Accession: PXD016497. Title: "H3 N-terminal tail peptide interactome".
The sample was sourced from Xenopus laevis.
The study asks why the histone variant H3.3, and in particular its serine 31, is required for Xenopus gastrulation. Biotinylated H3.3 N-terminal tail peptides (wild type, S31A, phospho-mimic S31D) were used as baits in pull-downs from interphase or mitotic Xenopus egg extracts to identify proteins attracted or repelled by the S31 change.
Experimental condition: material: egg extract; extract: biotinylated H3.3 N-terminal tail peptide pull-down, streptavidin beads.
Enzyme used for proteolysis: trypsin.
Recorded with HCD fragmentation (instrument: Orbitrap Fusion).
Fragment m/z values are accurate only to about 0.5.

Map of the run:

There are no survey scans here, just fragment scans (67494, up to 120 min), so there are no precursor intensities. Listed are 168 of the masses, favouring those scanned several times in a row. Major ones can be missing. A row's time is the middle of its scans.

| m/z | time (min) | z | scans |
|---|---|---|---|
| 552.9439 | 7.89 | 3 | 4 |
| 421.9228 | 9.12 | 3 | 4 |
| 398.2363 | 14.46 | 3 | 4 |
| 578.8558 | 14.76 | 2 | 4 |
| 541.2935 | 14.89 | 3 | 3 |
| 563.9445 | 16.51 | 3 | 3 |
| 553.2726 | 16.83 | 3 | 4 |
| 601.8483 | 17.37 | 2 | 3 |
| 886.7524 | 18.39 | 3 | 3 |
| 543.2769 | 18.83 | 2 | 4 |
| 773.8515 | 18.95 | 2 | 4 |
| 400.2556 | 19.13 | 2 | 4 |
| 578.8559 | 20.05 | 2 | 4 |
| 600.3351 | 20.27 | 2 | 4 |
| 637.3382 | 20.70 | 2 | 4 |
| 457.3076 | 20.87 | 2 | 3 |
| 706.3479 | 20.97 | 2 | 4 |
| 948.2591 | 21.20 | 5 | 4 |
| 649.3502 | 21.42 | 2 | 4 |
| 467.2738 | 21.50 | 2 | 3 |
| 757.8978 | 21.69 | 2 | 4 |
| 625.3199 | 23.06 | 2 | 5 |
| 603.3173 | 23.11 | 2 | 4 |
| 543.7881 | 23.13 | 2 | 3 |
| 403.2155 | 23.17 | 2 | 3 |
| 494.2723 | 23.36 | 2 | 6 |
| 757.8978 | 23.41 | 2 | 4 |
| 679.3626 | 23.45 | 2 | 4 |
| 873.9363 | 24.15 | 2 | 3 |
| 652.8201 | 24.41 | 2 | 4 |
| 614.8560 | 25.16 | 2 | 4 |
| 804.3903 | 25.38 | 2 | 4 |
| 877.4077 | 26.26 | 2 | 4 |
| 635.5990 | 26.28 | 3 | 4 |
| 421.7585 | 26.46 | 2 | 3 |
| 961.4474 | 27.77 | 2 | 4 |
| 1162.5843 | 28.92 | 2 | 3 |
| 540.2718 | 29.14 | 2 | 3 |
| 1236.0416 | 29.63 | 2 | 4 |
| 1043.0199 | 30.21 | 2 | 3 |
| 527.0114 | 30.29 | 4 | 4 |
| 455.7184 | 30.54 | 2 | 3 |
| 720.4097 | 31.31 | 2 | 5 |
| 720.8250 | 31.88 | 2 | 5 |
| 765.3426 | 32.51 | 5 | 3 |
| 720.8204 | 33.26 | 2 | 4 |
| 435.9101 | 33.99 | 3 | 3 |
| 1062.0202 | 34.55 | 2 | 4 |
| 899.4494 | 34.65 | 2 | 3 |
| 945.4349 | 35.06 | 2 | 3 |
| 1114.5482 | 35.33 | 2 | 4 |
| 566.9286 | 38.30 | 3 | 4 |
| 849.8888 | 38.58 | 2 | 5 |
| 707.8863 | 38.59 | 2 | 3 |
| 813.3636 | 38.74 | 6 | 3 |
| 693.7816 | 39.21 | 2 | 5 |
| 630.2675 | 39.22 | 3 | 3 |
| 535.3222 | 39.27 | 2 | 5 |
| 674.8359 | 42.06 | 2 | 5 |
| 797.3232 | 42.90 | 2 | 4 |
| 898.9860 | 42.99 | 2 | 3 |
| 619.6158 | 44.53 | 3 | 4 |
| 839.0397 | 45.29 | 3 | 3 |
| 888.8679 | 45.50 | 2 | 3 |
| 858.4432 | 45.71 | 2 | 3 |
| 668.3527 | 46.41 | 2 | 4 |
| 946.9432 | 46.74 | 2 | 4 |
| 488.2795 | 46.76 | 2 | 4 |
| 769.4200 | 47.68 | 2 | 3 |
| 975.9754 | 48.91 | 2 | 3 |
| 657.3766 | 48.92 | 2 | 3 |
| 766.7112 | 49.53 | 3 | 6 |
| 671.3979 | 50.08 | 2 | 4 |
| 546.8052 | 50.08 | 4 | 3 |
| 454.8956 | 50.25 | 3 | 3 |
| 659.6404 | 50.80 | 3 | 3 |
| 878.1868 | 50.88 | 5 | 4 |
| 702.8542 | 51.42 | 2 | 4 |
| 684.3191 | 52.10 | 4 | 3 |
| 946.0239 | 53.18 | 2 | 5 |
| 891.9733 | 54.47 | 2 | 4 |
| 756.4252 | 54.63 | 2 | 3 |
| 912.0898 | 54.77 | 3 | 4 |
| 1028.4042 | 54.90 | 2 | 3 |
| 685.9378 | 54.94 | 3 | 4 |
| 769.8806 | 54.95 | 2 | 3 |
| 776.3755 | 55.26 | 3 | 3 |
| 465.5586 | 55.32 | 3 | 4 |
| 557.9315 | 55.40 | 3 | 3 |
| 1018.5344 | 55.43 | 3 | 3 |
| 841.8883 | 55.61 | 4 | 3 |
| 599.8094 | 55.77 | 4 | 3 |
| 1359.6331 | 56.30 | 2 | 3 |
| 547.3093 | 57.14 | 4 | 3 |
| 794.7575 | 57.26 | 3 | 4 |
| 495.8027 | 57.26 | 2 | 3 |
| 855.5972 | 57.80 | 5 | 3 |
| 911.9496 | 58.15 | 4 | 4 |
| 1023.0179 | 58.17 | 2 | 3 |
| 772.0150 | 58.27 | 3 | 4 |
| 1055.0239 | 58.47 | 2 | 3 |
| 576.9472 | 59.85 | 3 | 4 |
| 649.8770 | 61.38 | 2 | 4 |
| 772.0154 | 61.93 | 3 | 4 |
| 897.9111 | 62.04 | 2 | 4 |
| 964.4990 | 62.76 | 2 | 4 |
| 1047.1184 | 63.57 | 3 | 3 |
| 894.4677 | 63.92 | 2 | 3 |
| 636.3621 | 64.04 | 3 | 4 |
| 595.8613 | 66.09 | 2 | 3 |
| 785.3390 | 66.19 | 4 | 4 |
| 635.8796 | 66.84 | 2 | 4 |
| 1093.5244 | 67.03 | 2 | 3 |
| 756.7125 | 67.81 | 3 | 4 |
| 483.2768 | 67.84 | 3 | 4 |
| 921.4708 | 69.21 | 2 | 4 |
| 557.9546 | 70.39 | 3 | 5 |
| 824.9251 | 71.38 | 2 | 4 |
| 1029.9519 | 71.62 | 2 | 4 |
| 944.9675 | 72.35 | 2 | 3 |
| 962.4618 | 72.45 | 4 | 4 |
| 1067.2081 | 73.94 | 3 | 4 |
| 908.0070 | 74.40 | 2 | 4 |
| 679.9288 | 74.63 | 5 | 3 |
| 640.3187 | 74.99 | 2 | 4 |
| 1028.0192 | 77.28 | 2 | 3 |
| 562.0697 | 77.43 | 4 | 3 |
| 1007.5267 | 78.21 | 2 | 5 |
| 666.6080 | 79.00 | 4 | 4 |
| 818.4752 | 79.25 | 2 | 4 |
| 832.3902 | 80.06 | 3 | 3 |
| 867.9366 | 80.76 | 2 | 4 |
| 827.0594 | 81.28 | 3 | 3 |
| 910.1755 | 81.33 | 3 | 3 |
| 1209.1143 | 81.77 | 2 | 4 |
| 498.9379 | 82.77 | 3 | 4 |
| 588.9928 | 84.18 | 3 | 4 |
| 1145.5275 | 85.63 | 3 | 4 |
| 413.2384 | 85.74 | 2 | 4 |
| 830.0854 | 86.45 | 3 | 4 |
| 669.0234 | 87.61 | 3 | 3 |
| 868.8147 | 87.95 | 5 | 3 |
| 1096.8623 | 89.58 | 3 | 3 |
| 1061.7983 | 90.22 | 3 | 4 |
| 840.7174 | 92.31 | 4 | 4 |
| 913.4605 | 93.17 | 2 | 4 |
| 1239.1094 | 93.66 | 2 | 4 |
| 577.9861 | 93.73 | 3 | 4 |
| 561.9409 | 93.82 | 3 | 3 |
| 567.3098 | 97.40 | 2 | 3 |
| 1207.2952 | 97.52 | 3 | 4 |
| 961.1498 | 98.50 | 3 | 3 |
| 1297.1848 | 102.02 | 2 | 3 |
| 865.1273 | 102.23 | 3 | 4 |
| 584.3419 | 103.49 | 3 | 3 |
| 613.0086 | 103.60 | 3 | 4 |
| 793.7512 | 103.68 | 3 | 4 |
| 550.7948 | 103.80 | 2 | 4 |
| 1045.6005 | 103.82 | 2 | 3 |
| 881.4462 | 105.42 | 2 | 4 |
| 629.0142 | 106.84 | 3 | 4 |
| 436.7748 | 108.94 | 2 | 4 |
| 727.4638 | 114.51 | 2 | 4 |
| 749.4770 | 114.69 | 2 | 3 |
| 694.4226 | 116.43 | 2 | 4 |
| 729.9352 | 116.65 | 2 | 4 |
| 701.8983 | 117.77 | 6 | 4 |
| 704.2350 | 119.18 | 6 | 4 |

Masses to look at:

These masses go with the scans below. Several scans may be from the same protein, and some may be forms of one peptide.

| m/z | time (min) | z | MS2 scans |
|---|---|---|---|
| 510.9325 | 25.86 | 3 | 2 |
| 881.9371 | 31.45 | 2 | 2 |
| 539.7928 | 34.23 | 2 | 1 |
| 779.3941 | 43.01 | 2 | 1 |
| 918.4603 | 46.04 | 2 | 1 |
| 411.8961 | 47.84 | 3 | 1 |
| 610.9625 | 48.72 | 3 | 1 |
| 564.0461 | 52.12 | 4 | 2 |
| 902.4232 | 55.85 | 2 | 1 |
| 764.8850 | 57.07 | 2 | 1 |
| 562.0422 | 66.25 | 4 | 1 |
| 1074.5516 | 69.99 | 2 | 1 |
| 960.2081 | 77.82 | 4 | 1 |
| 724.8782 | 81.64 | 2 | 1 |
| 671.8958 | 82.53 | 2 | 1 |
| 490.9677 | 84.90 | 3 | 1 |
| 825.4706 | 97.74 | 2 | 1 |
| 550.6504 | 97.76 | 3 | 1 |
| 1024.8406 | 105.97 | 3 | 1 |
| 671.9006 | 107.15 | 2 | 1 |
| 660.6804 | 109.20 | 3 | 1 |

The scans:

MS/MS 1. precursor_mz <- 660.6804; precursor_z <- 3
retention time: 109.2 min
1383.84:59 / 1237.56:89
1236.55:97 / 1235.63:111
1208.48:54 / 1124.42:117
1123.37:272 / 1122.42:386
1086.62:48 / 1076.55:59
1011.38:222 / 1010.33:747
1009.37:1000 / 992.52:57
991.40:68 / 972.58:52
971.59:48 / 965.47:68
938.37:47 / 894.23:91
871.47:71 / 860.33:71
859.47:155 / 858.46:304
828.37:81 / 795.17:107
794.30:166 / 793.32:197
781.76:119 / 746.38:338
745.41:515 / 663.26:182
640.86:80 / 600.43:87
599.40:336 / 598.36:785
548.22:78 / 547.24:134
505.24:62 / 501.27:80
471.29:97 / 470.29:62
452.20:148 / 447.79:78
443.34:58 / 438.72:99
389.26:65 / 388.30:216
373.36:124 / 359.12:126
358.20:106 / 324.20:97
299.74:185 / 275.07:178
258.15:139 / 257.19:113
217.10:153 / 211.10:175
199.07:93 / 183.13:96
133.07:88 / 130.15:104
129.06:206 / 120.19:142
Annotated peaks: y2 275.07, y3 388.30, y4 501.27, y5 598.36, y5^2 299.74, y6 745.41, y6^2 373.36, y7 858.46, y8 971.59, y9 1086.62, y13^2 781.76, b4 547.24, b6 793.32, b7 894.23, b7^2 447.79, b8 1009.37, b8^2 505.24, b9 1122.42, b10 1235.63, y1-H2O 129.06, y2-H2O 257.19, y2-NH3 258.15, b8-H2O 991.40, immonium F 120.19, y3 isotope 389.26, y5 isotope 599.40, y7 isotope 859.47, b8 isotope 1010.33, b9 isotope 1123.37, b10 isotope 1236.55
Best candidate: DRFQDMTDILFPLIQK (almost certain, 99%)

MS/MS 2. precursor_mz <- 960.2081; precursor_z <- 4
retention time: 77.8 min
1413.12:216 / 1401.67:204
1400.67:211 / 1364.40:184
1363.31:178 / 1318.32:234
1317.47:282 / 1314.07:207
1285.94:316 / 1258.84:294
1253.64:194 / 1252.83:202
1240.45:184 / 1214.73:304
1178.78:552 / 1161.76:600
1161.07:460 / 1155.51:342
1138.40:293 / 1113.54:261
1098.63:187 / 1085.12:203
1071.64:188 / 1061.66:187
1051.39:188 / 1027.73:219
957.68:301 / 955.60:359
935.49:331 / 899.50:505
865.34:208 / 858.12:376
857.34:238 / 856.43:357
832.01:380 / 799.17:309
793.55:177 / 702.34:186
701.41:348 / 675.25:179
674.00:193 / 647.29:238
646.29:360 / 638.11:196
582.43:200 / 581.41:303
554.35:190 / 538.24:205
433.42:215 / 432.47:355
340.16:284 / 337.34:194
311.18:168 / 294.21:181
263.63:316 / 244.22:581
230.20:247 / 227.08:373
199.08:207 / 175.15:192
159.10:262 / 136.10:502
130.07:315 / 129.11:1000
Annotated peaks: y1 175.15, y4 538.24, y9 1138.40, y11 1400.67, y13^2 858.12, y15^2 957.68, y17^2 1071.64, y19^2 1178.78, y20^3 832.01, y22^2 1363.31, y23^2 1413.12, b3 244.22, b11 1113.54, b12 1214.73, b21^2 1155.51, immonium Y 136.10, immonium W 159.10, y11 isotope 1401.67
Best candidate: SGVLGEKDN(+0.98)LVTMHDVLDAQWQFDNNKDESYLR (more likely than not, 70%); SGVLGEKDNLVTMHDVLDAQWQFDNNKDESYLR with an M+1 precursor (less likely, 10%); anything else (less likely, 20%)
The 1 Da shift has two readings: isotope or deamidation.

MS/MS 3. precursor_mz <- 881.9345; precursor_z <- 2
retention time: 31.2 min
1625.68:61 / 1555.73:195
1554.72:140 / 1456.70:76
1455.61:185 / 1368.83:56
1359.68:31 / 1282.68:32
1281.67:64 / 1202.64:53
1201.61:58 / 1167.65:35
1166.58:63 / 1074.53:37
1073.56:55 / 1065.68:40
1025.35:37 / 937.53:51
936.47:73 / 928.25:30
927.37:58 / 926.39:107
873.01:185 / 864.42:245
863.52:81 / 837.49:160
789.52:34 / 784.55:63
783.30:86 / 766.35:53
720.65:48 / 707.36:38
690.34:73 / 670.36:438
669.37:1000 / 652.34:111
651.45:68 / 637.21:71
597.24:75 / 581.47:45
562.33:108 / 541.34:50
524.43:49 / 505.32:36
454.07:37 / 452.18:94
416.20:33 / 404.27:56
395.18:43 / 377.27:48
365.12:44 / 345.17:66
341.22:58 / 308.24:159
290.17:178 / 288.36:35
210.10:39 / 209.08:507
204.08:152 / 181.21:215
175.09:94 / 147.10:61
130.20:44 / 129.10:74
Annotated peaks: y1 147.10, y2 204.08, y4 404.27, y5 505.32, y6 562.33, y7 690.34, y8 837.49, y9 936.47, y11 1166.58, y12 1281.67, y14 1455.61, y15 1554.72, y16 1625.68, b2 209.08, b3 308.24, b4 395.18, b6 597.24, b9 926.39, b10 1073.56, b11 1201.61, b13 1359.68, y1-H2O 129.10, b3-H2O 290.17, b4-H2O 377.27, a2 181.21, precursor-H2O^2 873.01, b9 isotope 927.37, y9 isotope 937.53, b10 isotope 1074.53, y11 isotope 1167.65, b11 isotope 1202.64, y12 isotope 1282.68, y14 isotope 1456.70
Best candidate: HAVSSDTEVFQGTSLGK (almost certain, 99%)

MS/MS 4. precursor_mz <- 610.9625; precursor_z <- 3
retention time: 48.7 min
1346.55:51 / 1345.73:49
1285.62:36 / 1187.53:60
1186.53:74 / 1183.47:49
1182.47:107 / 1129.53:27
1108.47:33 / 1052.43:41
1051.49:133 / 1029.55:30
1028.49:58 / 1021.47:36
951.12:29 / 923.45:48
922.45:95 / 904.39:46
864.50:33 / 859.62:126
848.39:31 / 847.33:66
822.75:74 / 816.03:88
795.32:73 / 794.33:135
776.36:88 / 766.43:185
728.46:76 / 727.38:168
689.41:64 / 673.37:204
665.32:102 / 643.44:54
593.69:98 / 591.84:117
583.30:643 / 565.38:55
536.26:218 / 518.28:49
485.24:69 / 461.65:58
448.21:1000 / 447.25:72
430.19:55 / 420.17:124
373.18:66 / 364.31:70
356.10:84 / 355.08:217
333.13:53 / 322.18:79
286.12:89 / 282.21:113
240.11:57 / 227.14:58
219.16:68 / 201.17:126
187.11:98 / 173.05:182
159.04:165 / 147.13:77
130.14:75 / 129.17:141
Annotated peaks: y4 536.26, y5 665.32, y5^2 333.13, y6 794.33, y7 922.45, y7^2 461.65, y8 1051.49, y9 1182.47, y9^2 591.84, y10 1345.73, y10^2 673.37, y11^2 766.43, y12^2 816.03, y13^2 859.62, b2 201.17, y4-H2O 518.28, y6-H2O 776.36, y7-H2O 904.39, b3-H2O 282.21, a2 173.05, immonium W 159.04, y6 isotope 795.32, y7 isotope 923.45, y8 isotope 1052.43, y9 isotope 1183.47, y10 isotope 1346.55
Best candidate: LSVWYMEKEEPTYR (almost certain, 99%)

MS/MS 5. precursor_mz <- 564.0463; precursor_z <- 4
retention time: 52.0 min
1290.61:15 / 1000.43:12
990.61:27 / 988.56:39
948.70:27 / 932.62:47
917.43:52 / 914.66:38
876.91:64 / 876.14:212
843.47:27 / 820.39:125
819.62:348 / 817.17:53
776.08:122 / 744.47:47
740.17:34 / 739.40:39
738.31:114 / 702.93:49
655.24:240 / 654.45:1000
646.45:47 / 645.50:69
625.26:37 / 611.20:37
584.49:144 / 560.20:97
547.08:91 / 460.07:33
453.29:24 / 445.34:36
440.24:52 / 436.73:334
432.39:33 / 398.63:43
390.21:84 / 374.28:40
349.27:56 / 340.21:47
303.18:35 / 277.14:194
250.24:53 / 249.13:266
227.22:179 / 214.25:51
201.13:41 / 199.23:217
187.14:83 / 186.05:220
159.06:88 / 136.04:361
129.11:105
Annotated peaks: y2 303.18, y3 374.28, y5 560.20, y6^2 349.27, y11^2 654.45, y11^3 436.73, y14^2 776.08, y15^2 819.62, y17^2 932.62, b2 277.14, b3 390.21, y12-H2O^2 702.93, a2 249.13, y16^3 or b16^3 584.49, y16^2 or b16^2 876.14, immonium Y 136.04
Best candidate: YLLLLSAGDPREEVHGEAQR (almost certain, 99%)

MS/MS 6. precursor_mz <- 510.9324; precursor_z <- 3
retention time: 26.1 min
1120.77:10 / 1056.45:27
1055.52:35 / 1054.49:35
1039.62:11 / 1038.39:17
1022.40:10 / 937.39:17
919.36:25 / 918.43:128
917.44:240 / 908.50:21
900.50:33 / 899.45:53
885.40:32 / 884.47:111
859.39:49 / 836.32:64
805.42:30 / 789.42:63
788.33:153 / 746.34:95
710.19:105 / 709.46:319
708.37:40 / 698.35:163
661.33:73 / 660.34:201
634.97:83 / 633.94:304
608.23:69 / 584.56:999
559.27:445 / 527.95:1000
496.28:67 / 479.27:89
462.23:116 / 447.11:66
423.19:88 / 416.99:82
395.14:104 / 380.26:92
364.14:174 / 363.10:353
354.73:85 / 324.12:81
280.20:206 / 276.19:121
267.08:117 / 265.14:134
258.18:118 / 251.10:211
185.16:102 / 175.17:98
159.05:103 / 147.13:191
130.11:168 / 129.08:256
Annotated peaks: -
Best candidate: unidentified

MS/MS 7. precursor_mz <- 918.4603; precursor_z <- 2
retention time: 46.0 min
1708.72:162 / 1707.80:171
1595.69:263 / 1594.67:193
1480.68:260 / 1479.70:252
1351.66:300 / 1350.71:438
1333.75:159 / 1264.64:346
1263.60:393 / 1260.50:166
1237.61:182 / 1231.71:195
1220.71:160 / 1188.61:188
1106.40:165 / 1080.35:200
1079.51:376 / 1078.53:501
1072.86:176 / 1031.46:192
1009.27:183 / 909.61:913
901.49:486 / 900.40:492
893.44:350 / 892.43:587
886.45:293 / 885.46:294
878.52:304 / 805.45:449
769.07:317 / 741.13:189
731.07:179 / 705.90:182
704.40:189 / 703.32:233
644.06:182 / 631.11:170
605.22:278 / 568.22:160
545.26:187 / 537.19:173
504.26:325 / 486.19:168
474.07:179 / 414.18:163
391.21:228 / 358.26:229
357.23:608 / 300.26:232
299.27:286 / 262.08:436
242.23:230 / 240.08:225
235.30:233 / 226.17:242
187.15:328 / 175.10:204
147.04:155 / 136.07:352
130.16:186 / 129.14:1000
Annotated peaks: y1 175.10, y2 262.08, y3 391.21, y4 504.26, y5 605.22, y7 805.45, y8 892.43, y9 1078.53, y11 1263.60, y12 1350.71, y13 1479.70, y14 1594.67, y15 1707.80, b2 242.23, b3 357.23, b4 486.19, b9 1031.46, b11 1231.71, y10-H2O 1188.61, a5 545.26, precursor-H2O^2 909.61, y8 isotope 893.44, y9 isotope 1079.51, y11 isotope 1264.64, y12 isotope 1351.66, y13 isotope 1480.68, y15 isotope 1708.72
Best candidate: KLDESGQWSSLTIESR (almost certain, 99%)

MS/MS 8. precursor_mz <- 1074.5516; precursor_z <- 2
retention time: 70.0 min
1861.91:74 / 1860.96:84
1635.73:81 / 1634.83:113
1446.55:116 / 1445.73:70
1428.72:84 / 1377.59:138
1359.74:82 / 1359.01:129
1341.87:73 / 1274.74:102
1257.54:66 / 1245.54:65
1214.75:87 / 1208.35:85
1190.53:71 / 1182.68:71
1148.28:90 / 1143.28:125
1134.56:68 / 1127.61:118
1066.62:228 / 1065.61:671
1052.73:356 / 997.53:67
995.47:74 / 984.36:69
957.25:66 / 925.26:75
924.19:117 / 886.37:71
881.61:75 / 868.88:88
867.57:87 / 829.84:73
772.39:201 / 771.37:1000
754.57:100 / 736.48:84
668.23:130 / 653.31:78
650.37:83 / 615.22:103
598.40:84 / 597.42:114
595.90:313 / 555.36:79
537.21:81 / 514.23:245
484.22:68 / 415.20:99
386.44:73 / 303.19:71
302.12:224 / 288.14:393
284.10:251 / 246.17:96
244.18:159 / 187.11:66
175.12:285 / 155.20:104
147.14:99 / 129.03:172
Annotated peaks: y1 175.12, y2 288.14, y4 514.23, y6 771.37, y7 886.37, y10 1274.74, y15^2 867.57, y16^2 924.19, b3 302.12, b4 415.20, b11 1134.56, b13 1377.59, b15 1634.83, b17 1860.96, y5-NH3 653.31, y8-NH3 997.53, y10-NH3 1257.54, y12-NH3 1445.73, b3-H2O 284.10, b6-H2O 555.36, b7-H2O 668.23, b12-NH3 1245.54, precursor-H2O^2 1065.61, y6 isotope 772.39, b15 isotope 1635.73, b17 isotope 1861.91
Best candidate: STLLASLSTMEQDTRPELR (almost certain, 99%)

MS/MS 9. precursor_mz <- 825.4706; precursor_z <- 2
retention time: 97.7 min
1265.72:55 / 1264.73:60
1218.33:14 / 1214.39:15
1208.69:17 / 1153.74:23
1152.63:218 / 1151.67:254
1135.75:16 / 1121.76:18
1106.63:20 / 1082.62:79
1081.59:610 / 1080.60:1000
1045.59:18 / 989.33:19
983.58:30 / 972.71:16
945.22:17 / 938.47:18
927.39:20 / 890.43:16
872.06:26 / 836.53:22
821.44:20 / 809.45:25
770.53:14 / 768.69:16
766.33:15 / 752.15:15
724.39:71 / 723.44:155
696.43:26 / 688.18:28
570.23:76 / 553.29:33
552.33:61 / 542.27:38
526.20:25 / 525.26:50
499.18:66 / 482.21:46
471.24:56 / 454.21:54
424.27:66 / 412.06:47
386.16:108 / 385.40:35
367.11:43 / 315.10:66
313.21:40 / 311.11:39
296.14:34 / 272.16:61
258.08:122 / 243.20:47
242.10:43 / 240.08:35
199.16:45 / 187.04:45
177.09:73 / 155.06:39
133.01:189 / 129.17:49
Annotated peaks: y2 272.16, y6 723.44, y7 836.53, y8 983.58, y9 1080.60, y10 1151.67, y11 1264.73, b2 129.17, b3 258.08, b4 386.16, b5 499.18, b6 570.23, b11 1152.63, b12 1265.72, b3-H2O 240.08, b5-NH3 482.21, b6-H2O 552.33, a5 471.24, a6 542.27, y6 isotope 724.39, y9 isotope 1081.59, b11 isotope 1153.74
Best candidate: AGEQLAPFLPQLIPR (almost certain, 99%)

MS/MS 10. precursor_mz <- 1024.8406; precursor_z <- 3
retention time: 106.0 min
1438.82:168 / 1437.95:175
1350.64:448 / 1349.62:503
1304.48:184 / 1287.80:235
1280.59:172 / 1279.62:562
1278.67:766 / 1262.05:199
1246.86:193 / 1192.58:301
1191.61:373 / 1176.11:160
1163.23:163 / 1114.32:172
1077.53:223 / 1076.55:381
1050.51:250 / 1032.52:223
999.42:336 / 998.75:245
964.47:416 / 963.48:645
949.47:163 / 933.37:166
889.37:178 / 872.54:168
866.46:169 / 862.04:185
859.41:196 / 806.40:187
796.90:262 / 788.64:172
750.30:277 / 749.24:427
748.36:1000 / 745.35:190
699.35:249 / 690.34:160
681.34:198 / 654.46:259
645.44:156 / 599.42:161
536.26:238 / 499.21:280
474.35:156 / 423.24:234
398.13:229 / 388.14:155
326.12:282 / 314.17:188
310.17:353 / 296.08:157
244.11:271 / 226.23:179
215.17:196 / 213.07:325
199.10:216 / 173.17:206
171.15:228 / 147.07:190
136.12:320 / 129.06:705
Annotated peaks: y1 147.07, y2 310.17, y3 423.24, y4 536.26, y6 748.36, y8 963.48, y9 1076.55, y10 1191.61, y11 1278.67, y12 1349.62, y23^2 1287.80, y26^2 1437.95, b2 199.10, b3 314.17, b5 499.21, b7 699.35, b10 1050.51, b12^2 654.46, b19^2 999.42, b22^2 1163.23, y1-H2O 129.06, b3-H2O 296.08, b7-H2O 681.34, b10-H2O 1032.52, b15-H2O^2 796.90, a2 171.15, y7-NH3 or a9 859.41, b17-NH3^2 or b17-H2O^2 889.37, immonium Y 136.12, y6 isotope 749.24, y8 isotope 964.47, y9 isotope 1077.53, y10 isotope 1192.58, y11 isotope 1279.62, y12 isotope 1350.64
Best candidate: TPDGQSLSTYKELCSLASDLSQPDLIYK (almost certain, 99%)

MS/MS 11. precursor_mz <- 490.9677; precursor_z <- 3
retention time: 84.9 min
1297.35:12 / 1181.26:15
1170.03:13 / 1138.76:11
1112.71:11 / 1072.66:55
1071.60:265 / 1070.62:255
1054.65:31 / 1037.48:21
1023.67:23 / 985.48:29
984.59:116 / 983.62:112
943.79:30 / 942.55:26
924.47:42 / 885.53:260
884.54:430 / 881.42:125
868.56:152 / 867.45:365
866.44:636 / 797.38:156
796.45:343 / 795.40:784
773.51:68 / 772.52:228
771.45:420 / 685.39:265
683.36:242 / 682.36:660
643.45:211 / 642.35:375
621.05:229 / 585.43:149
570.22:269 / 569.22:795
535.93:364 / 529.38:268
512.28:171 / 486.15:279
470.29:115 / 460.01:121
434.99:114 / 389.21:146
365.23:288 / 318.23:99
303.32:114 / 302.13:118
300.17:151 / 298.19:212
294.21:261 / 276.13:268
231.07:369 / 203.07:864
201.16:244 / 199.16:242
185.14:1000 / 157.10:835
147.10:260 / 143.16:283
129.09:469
Annotated peaks: y1 147.10, y4 529.38, y5 642.35, y6 771.45, y7 884.54, y8 983.62, y9 1070.62, y9^2 535.93, y10^2 585.43, y11^2 621.05, y12^2 685.39, b2 231.07, b3 302.13, b4^2 201.16, b6^2 294.21, b9 942.55, y1-H2O 129.09, y4-NH3 512.28, b6-H2O 569.22, b7-H2O 682.36, b9-H2O 924.47, b10-H2O 1037.48, a2 203.07, b6-H2O isotope 570.22, b7-H2O isotope 683.36, y6 isotope 772.52, y7 isotope 885.53
Best candidate: TEAVSVLELLLRK (almost certain, 99%)

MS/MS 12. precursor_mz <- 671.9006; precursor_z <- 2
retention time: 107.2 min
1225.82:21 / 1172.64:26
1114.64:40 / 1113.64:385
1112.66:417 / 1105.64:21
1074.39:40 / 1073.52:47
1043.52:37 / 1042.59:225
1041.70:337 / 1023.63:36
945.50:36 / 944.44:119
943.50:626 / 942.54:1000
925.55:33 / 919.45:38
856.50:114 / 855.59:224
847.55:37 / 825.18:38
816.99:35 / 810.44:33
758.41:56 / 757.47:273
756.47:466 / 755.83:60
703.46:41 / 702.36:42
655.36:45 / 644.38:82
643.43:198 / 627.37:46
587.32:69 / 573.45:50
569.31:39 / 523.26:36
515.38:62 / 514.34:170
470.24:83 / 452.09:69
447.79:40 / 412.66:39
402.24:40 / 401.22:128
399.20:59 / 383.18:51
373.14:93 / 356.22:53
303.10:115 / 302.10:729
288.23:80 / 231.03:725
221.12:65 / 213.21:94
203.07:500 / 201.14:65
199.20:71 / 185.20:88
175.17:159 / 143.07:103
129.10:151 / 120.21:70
Against scan 11, this peptide measures about 128.09 Da lighter. Shared peaks include that scan's b2 and b3. Moved by the same mass: that scan's y5 to 514.34 (y4 here), y6 to 643.43 (y5 here), y7 to 756.47 (y6 here), y8 to 855.59 (y7 here), y9 to 942.54 (y8 here).
Annotated peaks: y1 175.17, y2 288.23, y4 514.34, y5 643.43, y6 756.47, y7 855.59, y8 942.54, y9 1041.70, y10 1112.66, b2 231.03, b3 302.10, b6 587.32, y8-NH3 925.55, y9-H2O 1023.63, b2-H2O 213.21, b4-H2O 383.18, b5-H2O 470.24, b6-H2O 569.31, a2 203.07, a4 373.14, b4 or y3 401.22, y4 isotope 515.38, y5 isotope 644.38, y6 isotope 757.47, y7 isotope 856.50, y8 isotope 943.50, y9 isotope 1042.59
Best candidate: TEAVSVLELLLR (almost certain, 99%)

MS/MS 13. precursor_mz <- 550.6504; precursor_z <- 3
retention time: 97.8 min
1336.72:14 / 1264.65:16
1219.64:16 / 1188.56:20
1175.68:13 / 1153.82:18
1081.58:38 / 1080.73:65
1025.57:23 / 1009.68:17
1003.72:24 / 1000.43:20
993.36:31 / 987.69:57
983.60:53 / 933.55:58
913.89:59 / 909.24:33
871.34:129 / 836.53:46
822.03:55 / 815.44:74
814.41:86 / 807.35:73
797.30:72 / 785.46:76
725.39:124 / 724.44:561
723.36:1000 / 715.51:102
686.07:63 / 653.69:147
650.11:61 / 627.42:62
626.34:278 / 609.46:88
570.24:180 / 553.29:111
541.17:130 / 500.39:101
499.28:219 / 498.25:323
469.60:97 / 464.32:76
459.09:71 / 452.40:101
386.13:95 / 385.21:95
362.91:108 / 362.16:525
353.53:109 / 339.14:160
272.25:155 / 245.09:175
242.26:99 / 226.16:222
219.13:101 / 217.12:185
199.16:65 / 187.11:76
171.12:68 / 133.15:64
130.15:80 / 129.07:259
Same neutral mass as scan 9, at another charge and at about the same time. Shared peaks include that scan's b4, b6, y2, y6, y7, y8, y9 and y11.
Annotated peaks: y2 272.25, y3 385.21, y4 498.25, y5 626.34, y6 723.36, y6^2 362.16, y7 836.53, y8 983.60, y9 1080.73, y9^2 541.17, y11 1264.65, b2 129.07, b4 386.13, b6 570.24, b8 814.41, b9^2 464.32, b6-NH3 553.29, b8-NH3 797.30, y5 isotope 627.42, y6 isotope 724.44, y9 isotope 1081.58
Best candidate: AGEQLAPFLPQLIPR (almost certain, 99%)

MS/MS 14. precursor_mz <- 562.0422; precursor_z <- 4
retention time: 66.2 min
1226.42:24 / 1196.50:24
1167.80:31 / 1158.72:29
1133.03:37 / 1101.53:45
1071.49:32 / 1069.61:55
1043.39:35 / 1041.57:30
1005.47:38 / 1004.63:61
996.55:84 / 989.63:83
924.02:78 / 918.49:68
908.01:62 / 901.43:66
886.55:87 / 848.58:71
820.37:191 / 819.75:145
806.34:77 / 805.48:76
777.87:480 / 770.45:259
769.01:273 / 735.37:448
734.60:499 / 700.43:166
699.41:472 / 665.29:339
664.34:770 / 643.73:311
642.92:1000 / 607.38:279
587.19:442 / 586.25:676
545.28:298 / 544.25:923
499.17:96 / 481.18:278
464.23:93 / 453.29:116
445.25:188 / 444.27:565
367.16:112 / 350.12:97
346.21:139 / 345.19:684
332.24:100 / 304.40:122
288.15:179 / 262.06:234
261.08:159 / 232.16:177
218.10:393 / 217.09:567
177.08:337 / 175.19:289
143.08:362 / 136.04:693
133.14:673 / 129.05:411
Annotated peaks: y1 175.19, y2 232.16, y3 345.19, y4 444.27, y5 607.38, y5^2 304.40, y6 664.34, y8 848.58, y14^2 734.60, b3 367.16, b4 481.18, b9 1043.39, b11^2 586.25, b12^2 642.92, b13^2 699.41, b16^2 820.37, b17^2 901.43, b3-NH3 350.12, b4-NH3 464.23, immonium Y 136.04, y4 isotope 445.25, y6 isotope 665.29
Best candidate: DNHNPEAQHGALLALGYVIGR (almost certain, 99%)

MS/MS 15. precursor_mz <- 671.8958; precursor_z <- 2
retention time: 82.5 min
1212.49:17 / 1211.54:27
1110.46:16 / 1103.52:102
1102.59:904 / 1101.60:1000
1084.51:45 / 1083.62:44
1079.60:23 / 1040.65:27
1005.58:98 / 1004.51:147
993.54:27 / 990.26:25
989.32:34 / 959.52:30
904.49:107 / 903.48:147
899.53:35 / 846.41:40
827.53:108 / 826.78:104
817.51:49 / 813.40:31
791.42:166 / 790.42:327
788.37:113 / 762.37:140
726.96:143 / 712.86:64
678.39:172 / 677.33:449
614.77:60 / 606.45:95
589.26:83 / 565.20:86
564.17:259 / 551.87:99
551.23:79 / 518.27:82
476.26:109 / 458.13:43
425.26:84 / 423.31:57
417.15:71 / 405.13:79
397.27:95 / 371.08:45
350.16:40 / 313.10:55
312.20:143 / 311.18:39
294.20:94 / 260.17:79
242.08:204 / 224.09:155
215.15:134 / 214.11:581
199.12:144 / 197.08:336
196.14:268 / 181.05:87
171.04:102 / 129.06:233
Annotated peaks: y4 417.15, y5 564.17, y6 677.33, y7 790.42, y8 903.48, y9 1004.51, y10 1101.60, y10^2 551.23, b2 242.08, y10-NH3 1084.51, b2-H2O 224.09, b4-NH3 423.31, b7-NH3 762.37, a2 214.11, a3 311.18, y5 isotope 565.20, y6 isotope 678.39, y7 isotope 791.42, y8 isotope 904.49, y9 isotope 1005.58
Best candidate: QLPTLILFQGGR (almost certain, 99%)

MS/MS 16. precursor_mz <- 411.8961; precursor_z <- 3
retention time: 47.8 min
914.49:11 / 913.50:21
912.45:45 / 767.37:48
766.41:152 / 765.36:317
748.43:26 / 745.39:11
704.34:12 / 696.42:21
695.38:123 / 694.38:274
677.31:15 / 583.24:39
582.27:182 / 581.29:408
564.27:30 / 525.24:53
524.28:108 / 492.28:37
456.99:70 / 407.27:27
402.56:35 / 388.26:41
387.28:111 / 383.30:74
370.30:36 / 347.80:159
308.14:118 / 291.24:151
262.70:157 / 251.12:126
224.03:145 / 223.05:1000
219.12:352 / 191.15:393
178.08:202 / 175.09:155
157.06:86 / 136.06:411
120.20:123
Annotated peaks: y1 175.09, y3 387.28, y4 524.28, y4^2 262.70, y5 581.29, y5^2 291.24, y6 694.38, y6^2 347.80, y7 765.36, y7^2 383.30, y8 912.45, y8^2 456.99, y9^2 492.28, b2 251.12, y1-H2O 157.06, y3-NH3 370.30, y5-NH3 564.27, y7-NH3 748.43, a2 223.05, immonium F 120.20, immonium Y 136.06, y3 isotope 388.26, y5 isotope 582.27, y6 isotope 695.38, y7 isotope 766.41, y8 isotope 913.50
Best candidate: SYAFALGHLVR (almost certain, 99%)

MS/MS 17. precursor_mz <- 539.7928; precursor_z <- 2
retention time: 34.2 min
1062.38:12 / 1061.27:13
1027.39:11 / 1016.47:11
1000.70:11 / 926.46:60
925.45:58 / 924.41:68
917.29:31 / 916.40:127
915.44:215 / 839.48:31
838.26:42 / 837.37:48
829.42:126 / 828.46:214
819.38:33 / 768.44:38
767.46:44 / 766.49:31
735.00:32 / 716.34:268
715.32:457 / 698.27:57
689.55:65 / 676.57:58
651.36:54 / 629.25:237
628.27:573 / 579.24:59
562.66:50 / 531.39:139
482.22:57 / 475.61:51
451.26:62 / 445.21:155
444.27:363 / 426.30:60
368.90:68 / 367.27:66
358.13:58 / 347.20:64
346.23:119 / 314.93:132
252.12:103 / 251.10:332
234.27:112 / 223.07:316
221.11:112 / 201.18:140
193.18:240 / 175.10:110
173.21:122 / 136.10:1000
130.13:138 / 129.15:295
Annotated peaks: y2 234.27, y4 444.27, y6 628.27, y6^2 314.93, y7 715.32, y7^2 358.13, y8 828.46, y9 915.44, b2 251.10, b4 451.26, y1-H2O 129.15, y4-H2O 426.30, y7-NH3 698.27, b3-H2O 346.23, a2 223.07, y6 isotope 629.25, y7 isotope 716.34, y8 isotope 829.42, y9 isotope 916.40
Best candidate: YSISPSPLSK (almost certain, 99%)

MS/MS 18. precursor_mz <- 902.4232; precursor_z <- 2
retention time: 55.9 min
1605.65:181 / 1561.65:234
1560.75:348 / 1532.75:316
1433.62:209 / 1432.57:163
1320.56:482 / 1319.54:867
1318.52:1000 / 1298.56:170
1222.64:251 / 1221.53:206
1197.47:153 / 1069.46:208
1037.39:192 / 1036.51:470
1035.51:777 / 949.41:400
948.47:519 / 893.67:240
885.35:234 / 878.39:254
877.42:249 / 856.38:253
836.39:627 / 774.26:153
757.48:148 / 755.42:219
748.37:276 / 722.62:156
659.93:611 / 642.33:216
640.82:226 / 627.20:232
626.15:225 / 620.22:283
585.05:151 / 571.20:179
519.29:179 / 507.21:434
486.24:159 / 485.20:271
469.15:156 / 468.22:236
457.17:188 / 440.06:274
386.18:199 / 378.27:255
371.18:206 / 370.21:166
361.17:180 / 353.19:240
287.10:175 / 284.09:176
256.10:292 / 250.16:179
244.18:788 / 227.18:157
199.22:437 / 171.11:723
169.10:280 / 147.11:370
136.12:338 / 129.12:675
Annotated peaks: y1 147.11, y2 250.16, y3 378.27, y4 507.21, y5 620.22, y6 748.37, y7 877.42, y8 948.47, y9 1035.51, y10 1221.53, y11 1318.52, y11^2 659.93, y12 1432.57, y13^2 774.26, b2 199.22, b3 256.10, b4 371.18, b5 485.20, y1-H2O 129.12, y3-NH3 361.17, b4-H2O 353.19, b5-NH3 468.22, a2 171.11, a5 457.17, y8 isotope 949.41, y9 isotope 1036.51, y11 isotope 1319.54
Best candidate: VVGDNPWSAEQLEQCK with an M+1 precursor (highly likely, 95%)

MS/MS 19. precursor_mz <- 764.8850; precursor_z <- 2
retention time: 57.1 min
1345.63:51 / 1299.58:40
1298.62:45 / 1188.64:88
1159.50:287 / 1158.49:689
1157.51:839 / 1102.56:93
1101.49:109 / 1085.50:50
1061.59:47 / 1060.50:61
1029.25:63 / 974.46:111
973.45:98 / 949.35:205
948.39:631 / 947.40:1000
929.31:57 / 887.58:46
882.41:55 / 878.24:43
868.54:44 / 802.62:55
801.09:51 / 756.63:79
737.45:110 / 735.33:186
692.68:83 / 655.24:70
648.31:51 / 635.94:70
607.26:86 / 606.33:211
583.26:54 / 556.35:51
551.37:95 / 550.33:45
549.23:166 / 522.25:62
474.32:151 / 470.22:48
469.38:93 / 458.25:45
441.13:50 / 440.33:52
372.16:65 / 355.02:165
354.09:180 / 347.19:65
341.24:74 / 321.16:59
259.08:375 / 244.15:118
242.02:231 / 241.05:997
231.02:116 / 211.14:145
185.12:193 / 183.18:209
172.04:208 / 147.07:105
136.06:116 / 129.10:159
Annotated peaks: y1 147.07, y5 549.23, y6 606.33, y7 735.33, y9 947.40, y9^2 474.32, y11 1157.51, y12^2 635.94, b2 172.04, b3 259.08, b4 372.16, b5 469.38, y1-H2O 129.10, y9-H2O 929.31, b3-H2O 241.05, b4-H2O 354.09, a3 or y2-NH3 231.02, y5 isotope 550.33, y6 isotope 607.26, y9 isotope 948.39, y11 isotope 1158.49
Best candidate: NGSLPIPDEGPGFTK (almost certain, 99%)

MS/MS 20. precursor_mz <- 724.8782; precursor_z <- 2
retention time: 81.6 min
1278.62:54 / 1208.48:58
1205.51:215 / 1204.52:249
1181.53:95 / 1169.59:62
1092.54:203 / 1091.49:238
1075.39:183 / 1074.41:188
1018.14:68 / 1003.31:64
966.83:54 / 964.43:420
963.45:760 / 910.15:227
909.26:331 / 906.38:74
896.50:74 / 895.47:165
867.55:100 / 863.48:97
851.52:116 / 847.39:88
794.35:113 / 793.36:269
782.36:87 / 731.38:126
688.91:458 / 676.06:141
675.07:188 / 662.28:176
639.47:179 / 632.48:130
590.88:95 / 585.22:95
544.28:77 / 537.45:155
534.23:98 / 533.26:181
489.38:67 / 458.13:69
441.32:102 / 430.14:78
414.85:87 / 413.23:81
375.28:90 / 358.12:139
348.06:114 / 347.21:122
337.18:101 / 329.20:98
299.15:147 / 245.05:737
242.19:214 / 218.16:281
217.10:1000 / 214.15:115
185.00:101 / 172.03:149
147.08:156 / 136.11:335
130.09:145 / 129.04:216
Annotated peaks: y1 147.08, y2 218.16, y3 347.21, y5 533.26, y6 662.28, y7 793.36, y8 906.38, y9 963.45, y10 1091.49, y11 1204.52, b2 245.05, b3 358.12, b9 1003.31, y1-H2O 129.04, y3-H2O 329.20, a2 217.10, a4 458.13, y7 isotope 794.35, y9 isotope 964.43, y10 isotope 1092.54, y11 isotope 1205.51
Best candidate: MLLQGLMESVEAK (almost certain, 99%)

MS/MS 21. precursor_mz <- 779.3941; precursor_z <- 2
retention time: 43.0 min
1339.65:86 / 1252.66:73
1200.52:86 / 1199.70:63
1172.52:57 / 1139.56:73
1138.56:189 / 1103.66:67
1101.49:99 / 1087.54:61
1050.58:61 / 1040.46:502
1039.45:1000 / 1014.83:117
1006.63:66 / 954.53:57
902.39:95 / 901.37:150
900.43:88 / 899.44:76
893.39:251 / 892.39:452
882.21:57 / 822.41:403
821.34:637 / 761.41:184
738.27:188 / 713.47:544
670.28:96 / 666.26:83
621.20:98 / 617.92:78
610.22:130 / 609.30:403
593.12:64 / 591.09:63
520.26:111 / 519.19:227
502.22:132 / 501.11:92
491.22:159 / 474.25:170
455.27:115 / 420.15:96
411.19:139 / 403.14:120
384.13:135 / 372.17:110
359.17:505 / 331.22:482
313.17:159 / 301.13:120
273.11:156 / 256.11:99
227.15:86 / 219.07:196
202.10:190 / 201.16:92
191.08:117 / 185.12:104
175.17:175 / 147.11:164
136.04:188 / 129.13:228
Annotated peaks: y1 175.17, y3 359.17, y5 609.30, y7 821.34, y7^2 411.19, y8 892.39, y9 1039.45, y10 1138.56, y11 1252.66, y12 1339.65, y12^2 670.28, b2 219.07, b4 420.15, b5 519.19, b6 666.26, b11 1199.70, y4-NH3 455.27, y11-H2O^2 617.92, b2-H2O 201.16, b4-NH3 403.14, b5-H2O 501.11, b5-NH3 502.22, a2 191.08, a5 491.22, y5 isotope 610.22, y7 isotope 822.41, y8 isotope 893.39, y9 isotope 1040.46, y10 isotope 1139.56
Best candidate: FASNVFAPDHIPSR (almost certain, 99%)

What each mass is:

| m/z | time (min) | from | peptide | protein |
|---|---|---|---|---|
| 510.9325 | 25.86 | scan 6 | unlabelled | - |
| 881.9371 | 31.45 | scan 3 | HAVSSDTEVFQGTSLGK | ecpas.L |
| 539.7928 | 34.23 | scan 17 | YSISPSPLSK | tmx2 |
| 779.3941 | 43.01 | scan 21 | FASNVFAPDHIPSR | ecpas.L |
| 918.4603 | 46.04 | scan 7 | KLDESGQWSSLTIESR | ecpas.L |
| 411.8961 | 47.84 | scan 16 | SYAFALGHLVR | ecpas.L |
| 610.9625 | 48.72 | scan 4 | LSVWYMEKEEPTYR | ecpas.L |
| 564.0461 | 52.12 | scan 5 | YLLLLSAGDPREEVHGEAQR | ecpas.L |
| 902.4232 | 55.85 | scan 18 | VVGDNPWSAEQLEQCK with an M+1 precursor | ecpas.L |
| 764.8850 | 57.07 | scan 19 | NGSLPIPDEGPGFTK | ecpas.L |
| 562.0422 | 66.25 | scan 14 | DNHNPEAQHGALLALGYVIGR | ecpas.L |
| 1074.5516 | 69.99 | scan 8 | STLLASLSTMEQDTRPELR | ecpas.L |
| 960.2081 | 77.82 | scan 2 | SGVLGEKDN(+0.98)LVTMHDVLDAQWQFDNNKDESYLR (uncertain) | H/ACA ribonucleoprotein complex subunit DKC1 (A0A974C672), if the peptide is right |
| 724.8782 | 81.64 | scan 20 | MLLQGLMESVEAK | ecpas.L |
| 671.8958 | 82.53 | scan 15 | QLPTLILFQGGR | tmx2 |
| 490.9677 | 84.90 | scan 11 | TEAVSVLELLLRK | ecpas.L |
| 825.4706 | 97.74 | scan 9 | AGEQLAPFLPQLIPR | ecpas.L |
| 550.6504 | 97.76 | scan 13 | AGEQLAPFLPQLIPR | ecpas.L |
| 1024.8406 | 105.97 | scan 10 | TPDGQSLSTYKELCSLASDLSQPDLIYK | ecpas.L |
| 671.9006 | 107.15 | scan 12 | TEAVSVLELLLR | ecpas.L |
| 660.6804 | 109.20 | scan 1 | DRFQDMTDILFPLIQK | ecpas.L |

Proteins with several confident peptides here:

- Scans 1, 3, 4, 5, 7, 8, 9, 10, 11, 12, 13, 14, 16, 18, 19, 20 and 21: 16 peptides of LOC100037132 protein (ecpas.L, A2RV60). These scans cover residues 230-245, 504-537, 744-764, 826-840, 883-895, 1043-1087, 1115-1129, 1422-1432, 1446-1459, 1654-1669 and 1793-1839 of its 1851 residues.
- Scans 15 and 17: 2 peptides of Thioredoxin-related transmembrane protein 2 (tmx2, Q58E26). These scans cover residues 206-227 of its 287 residues.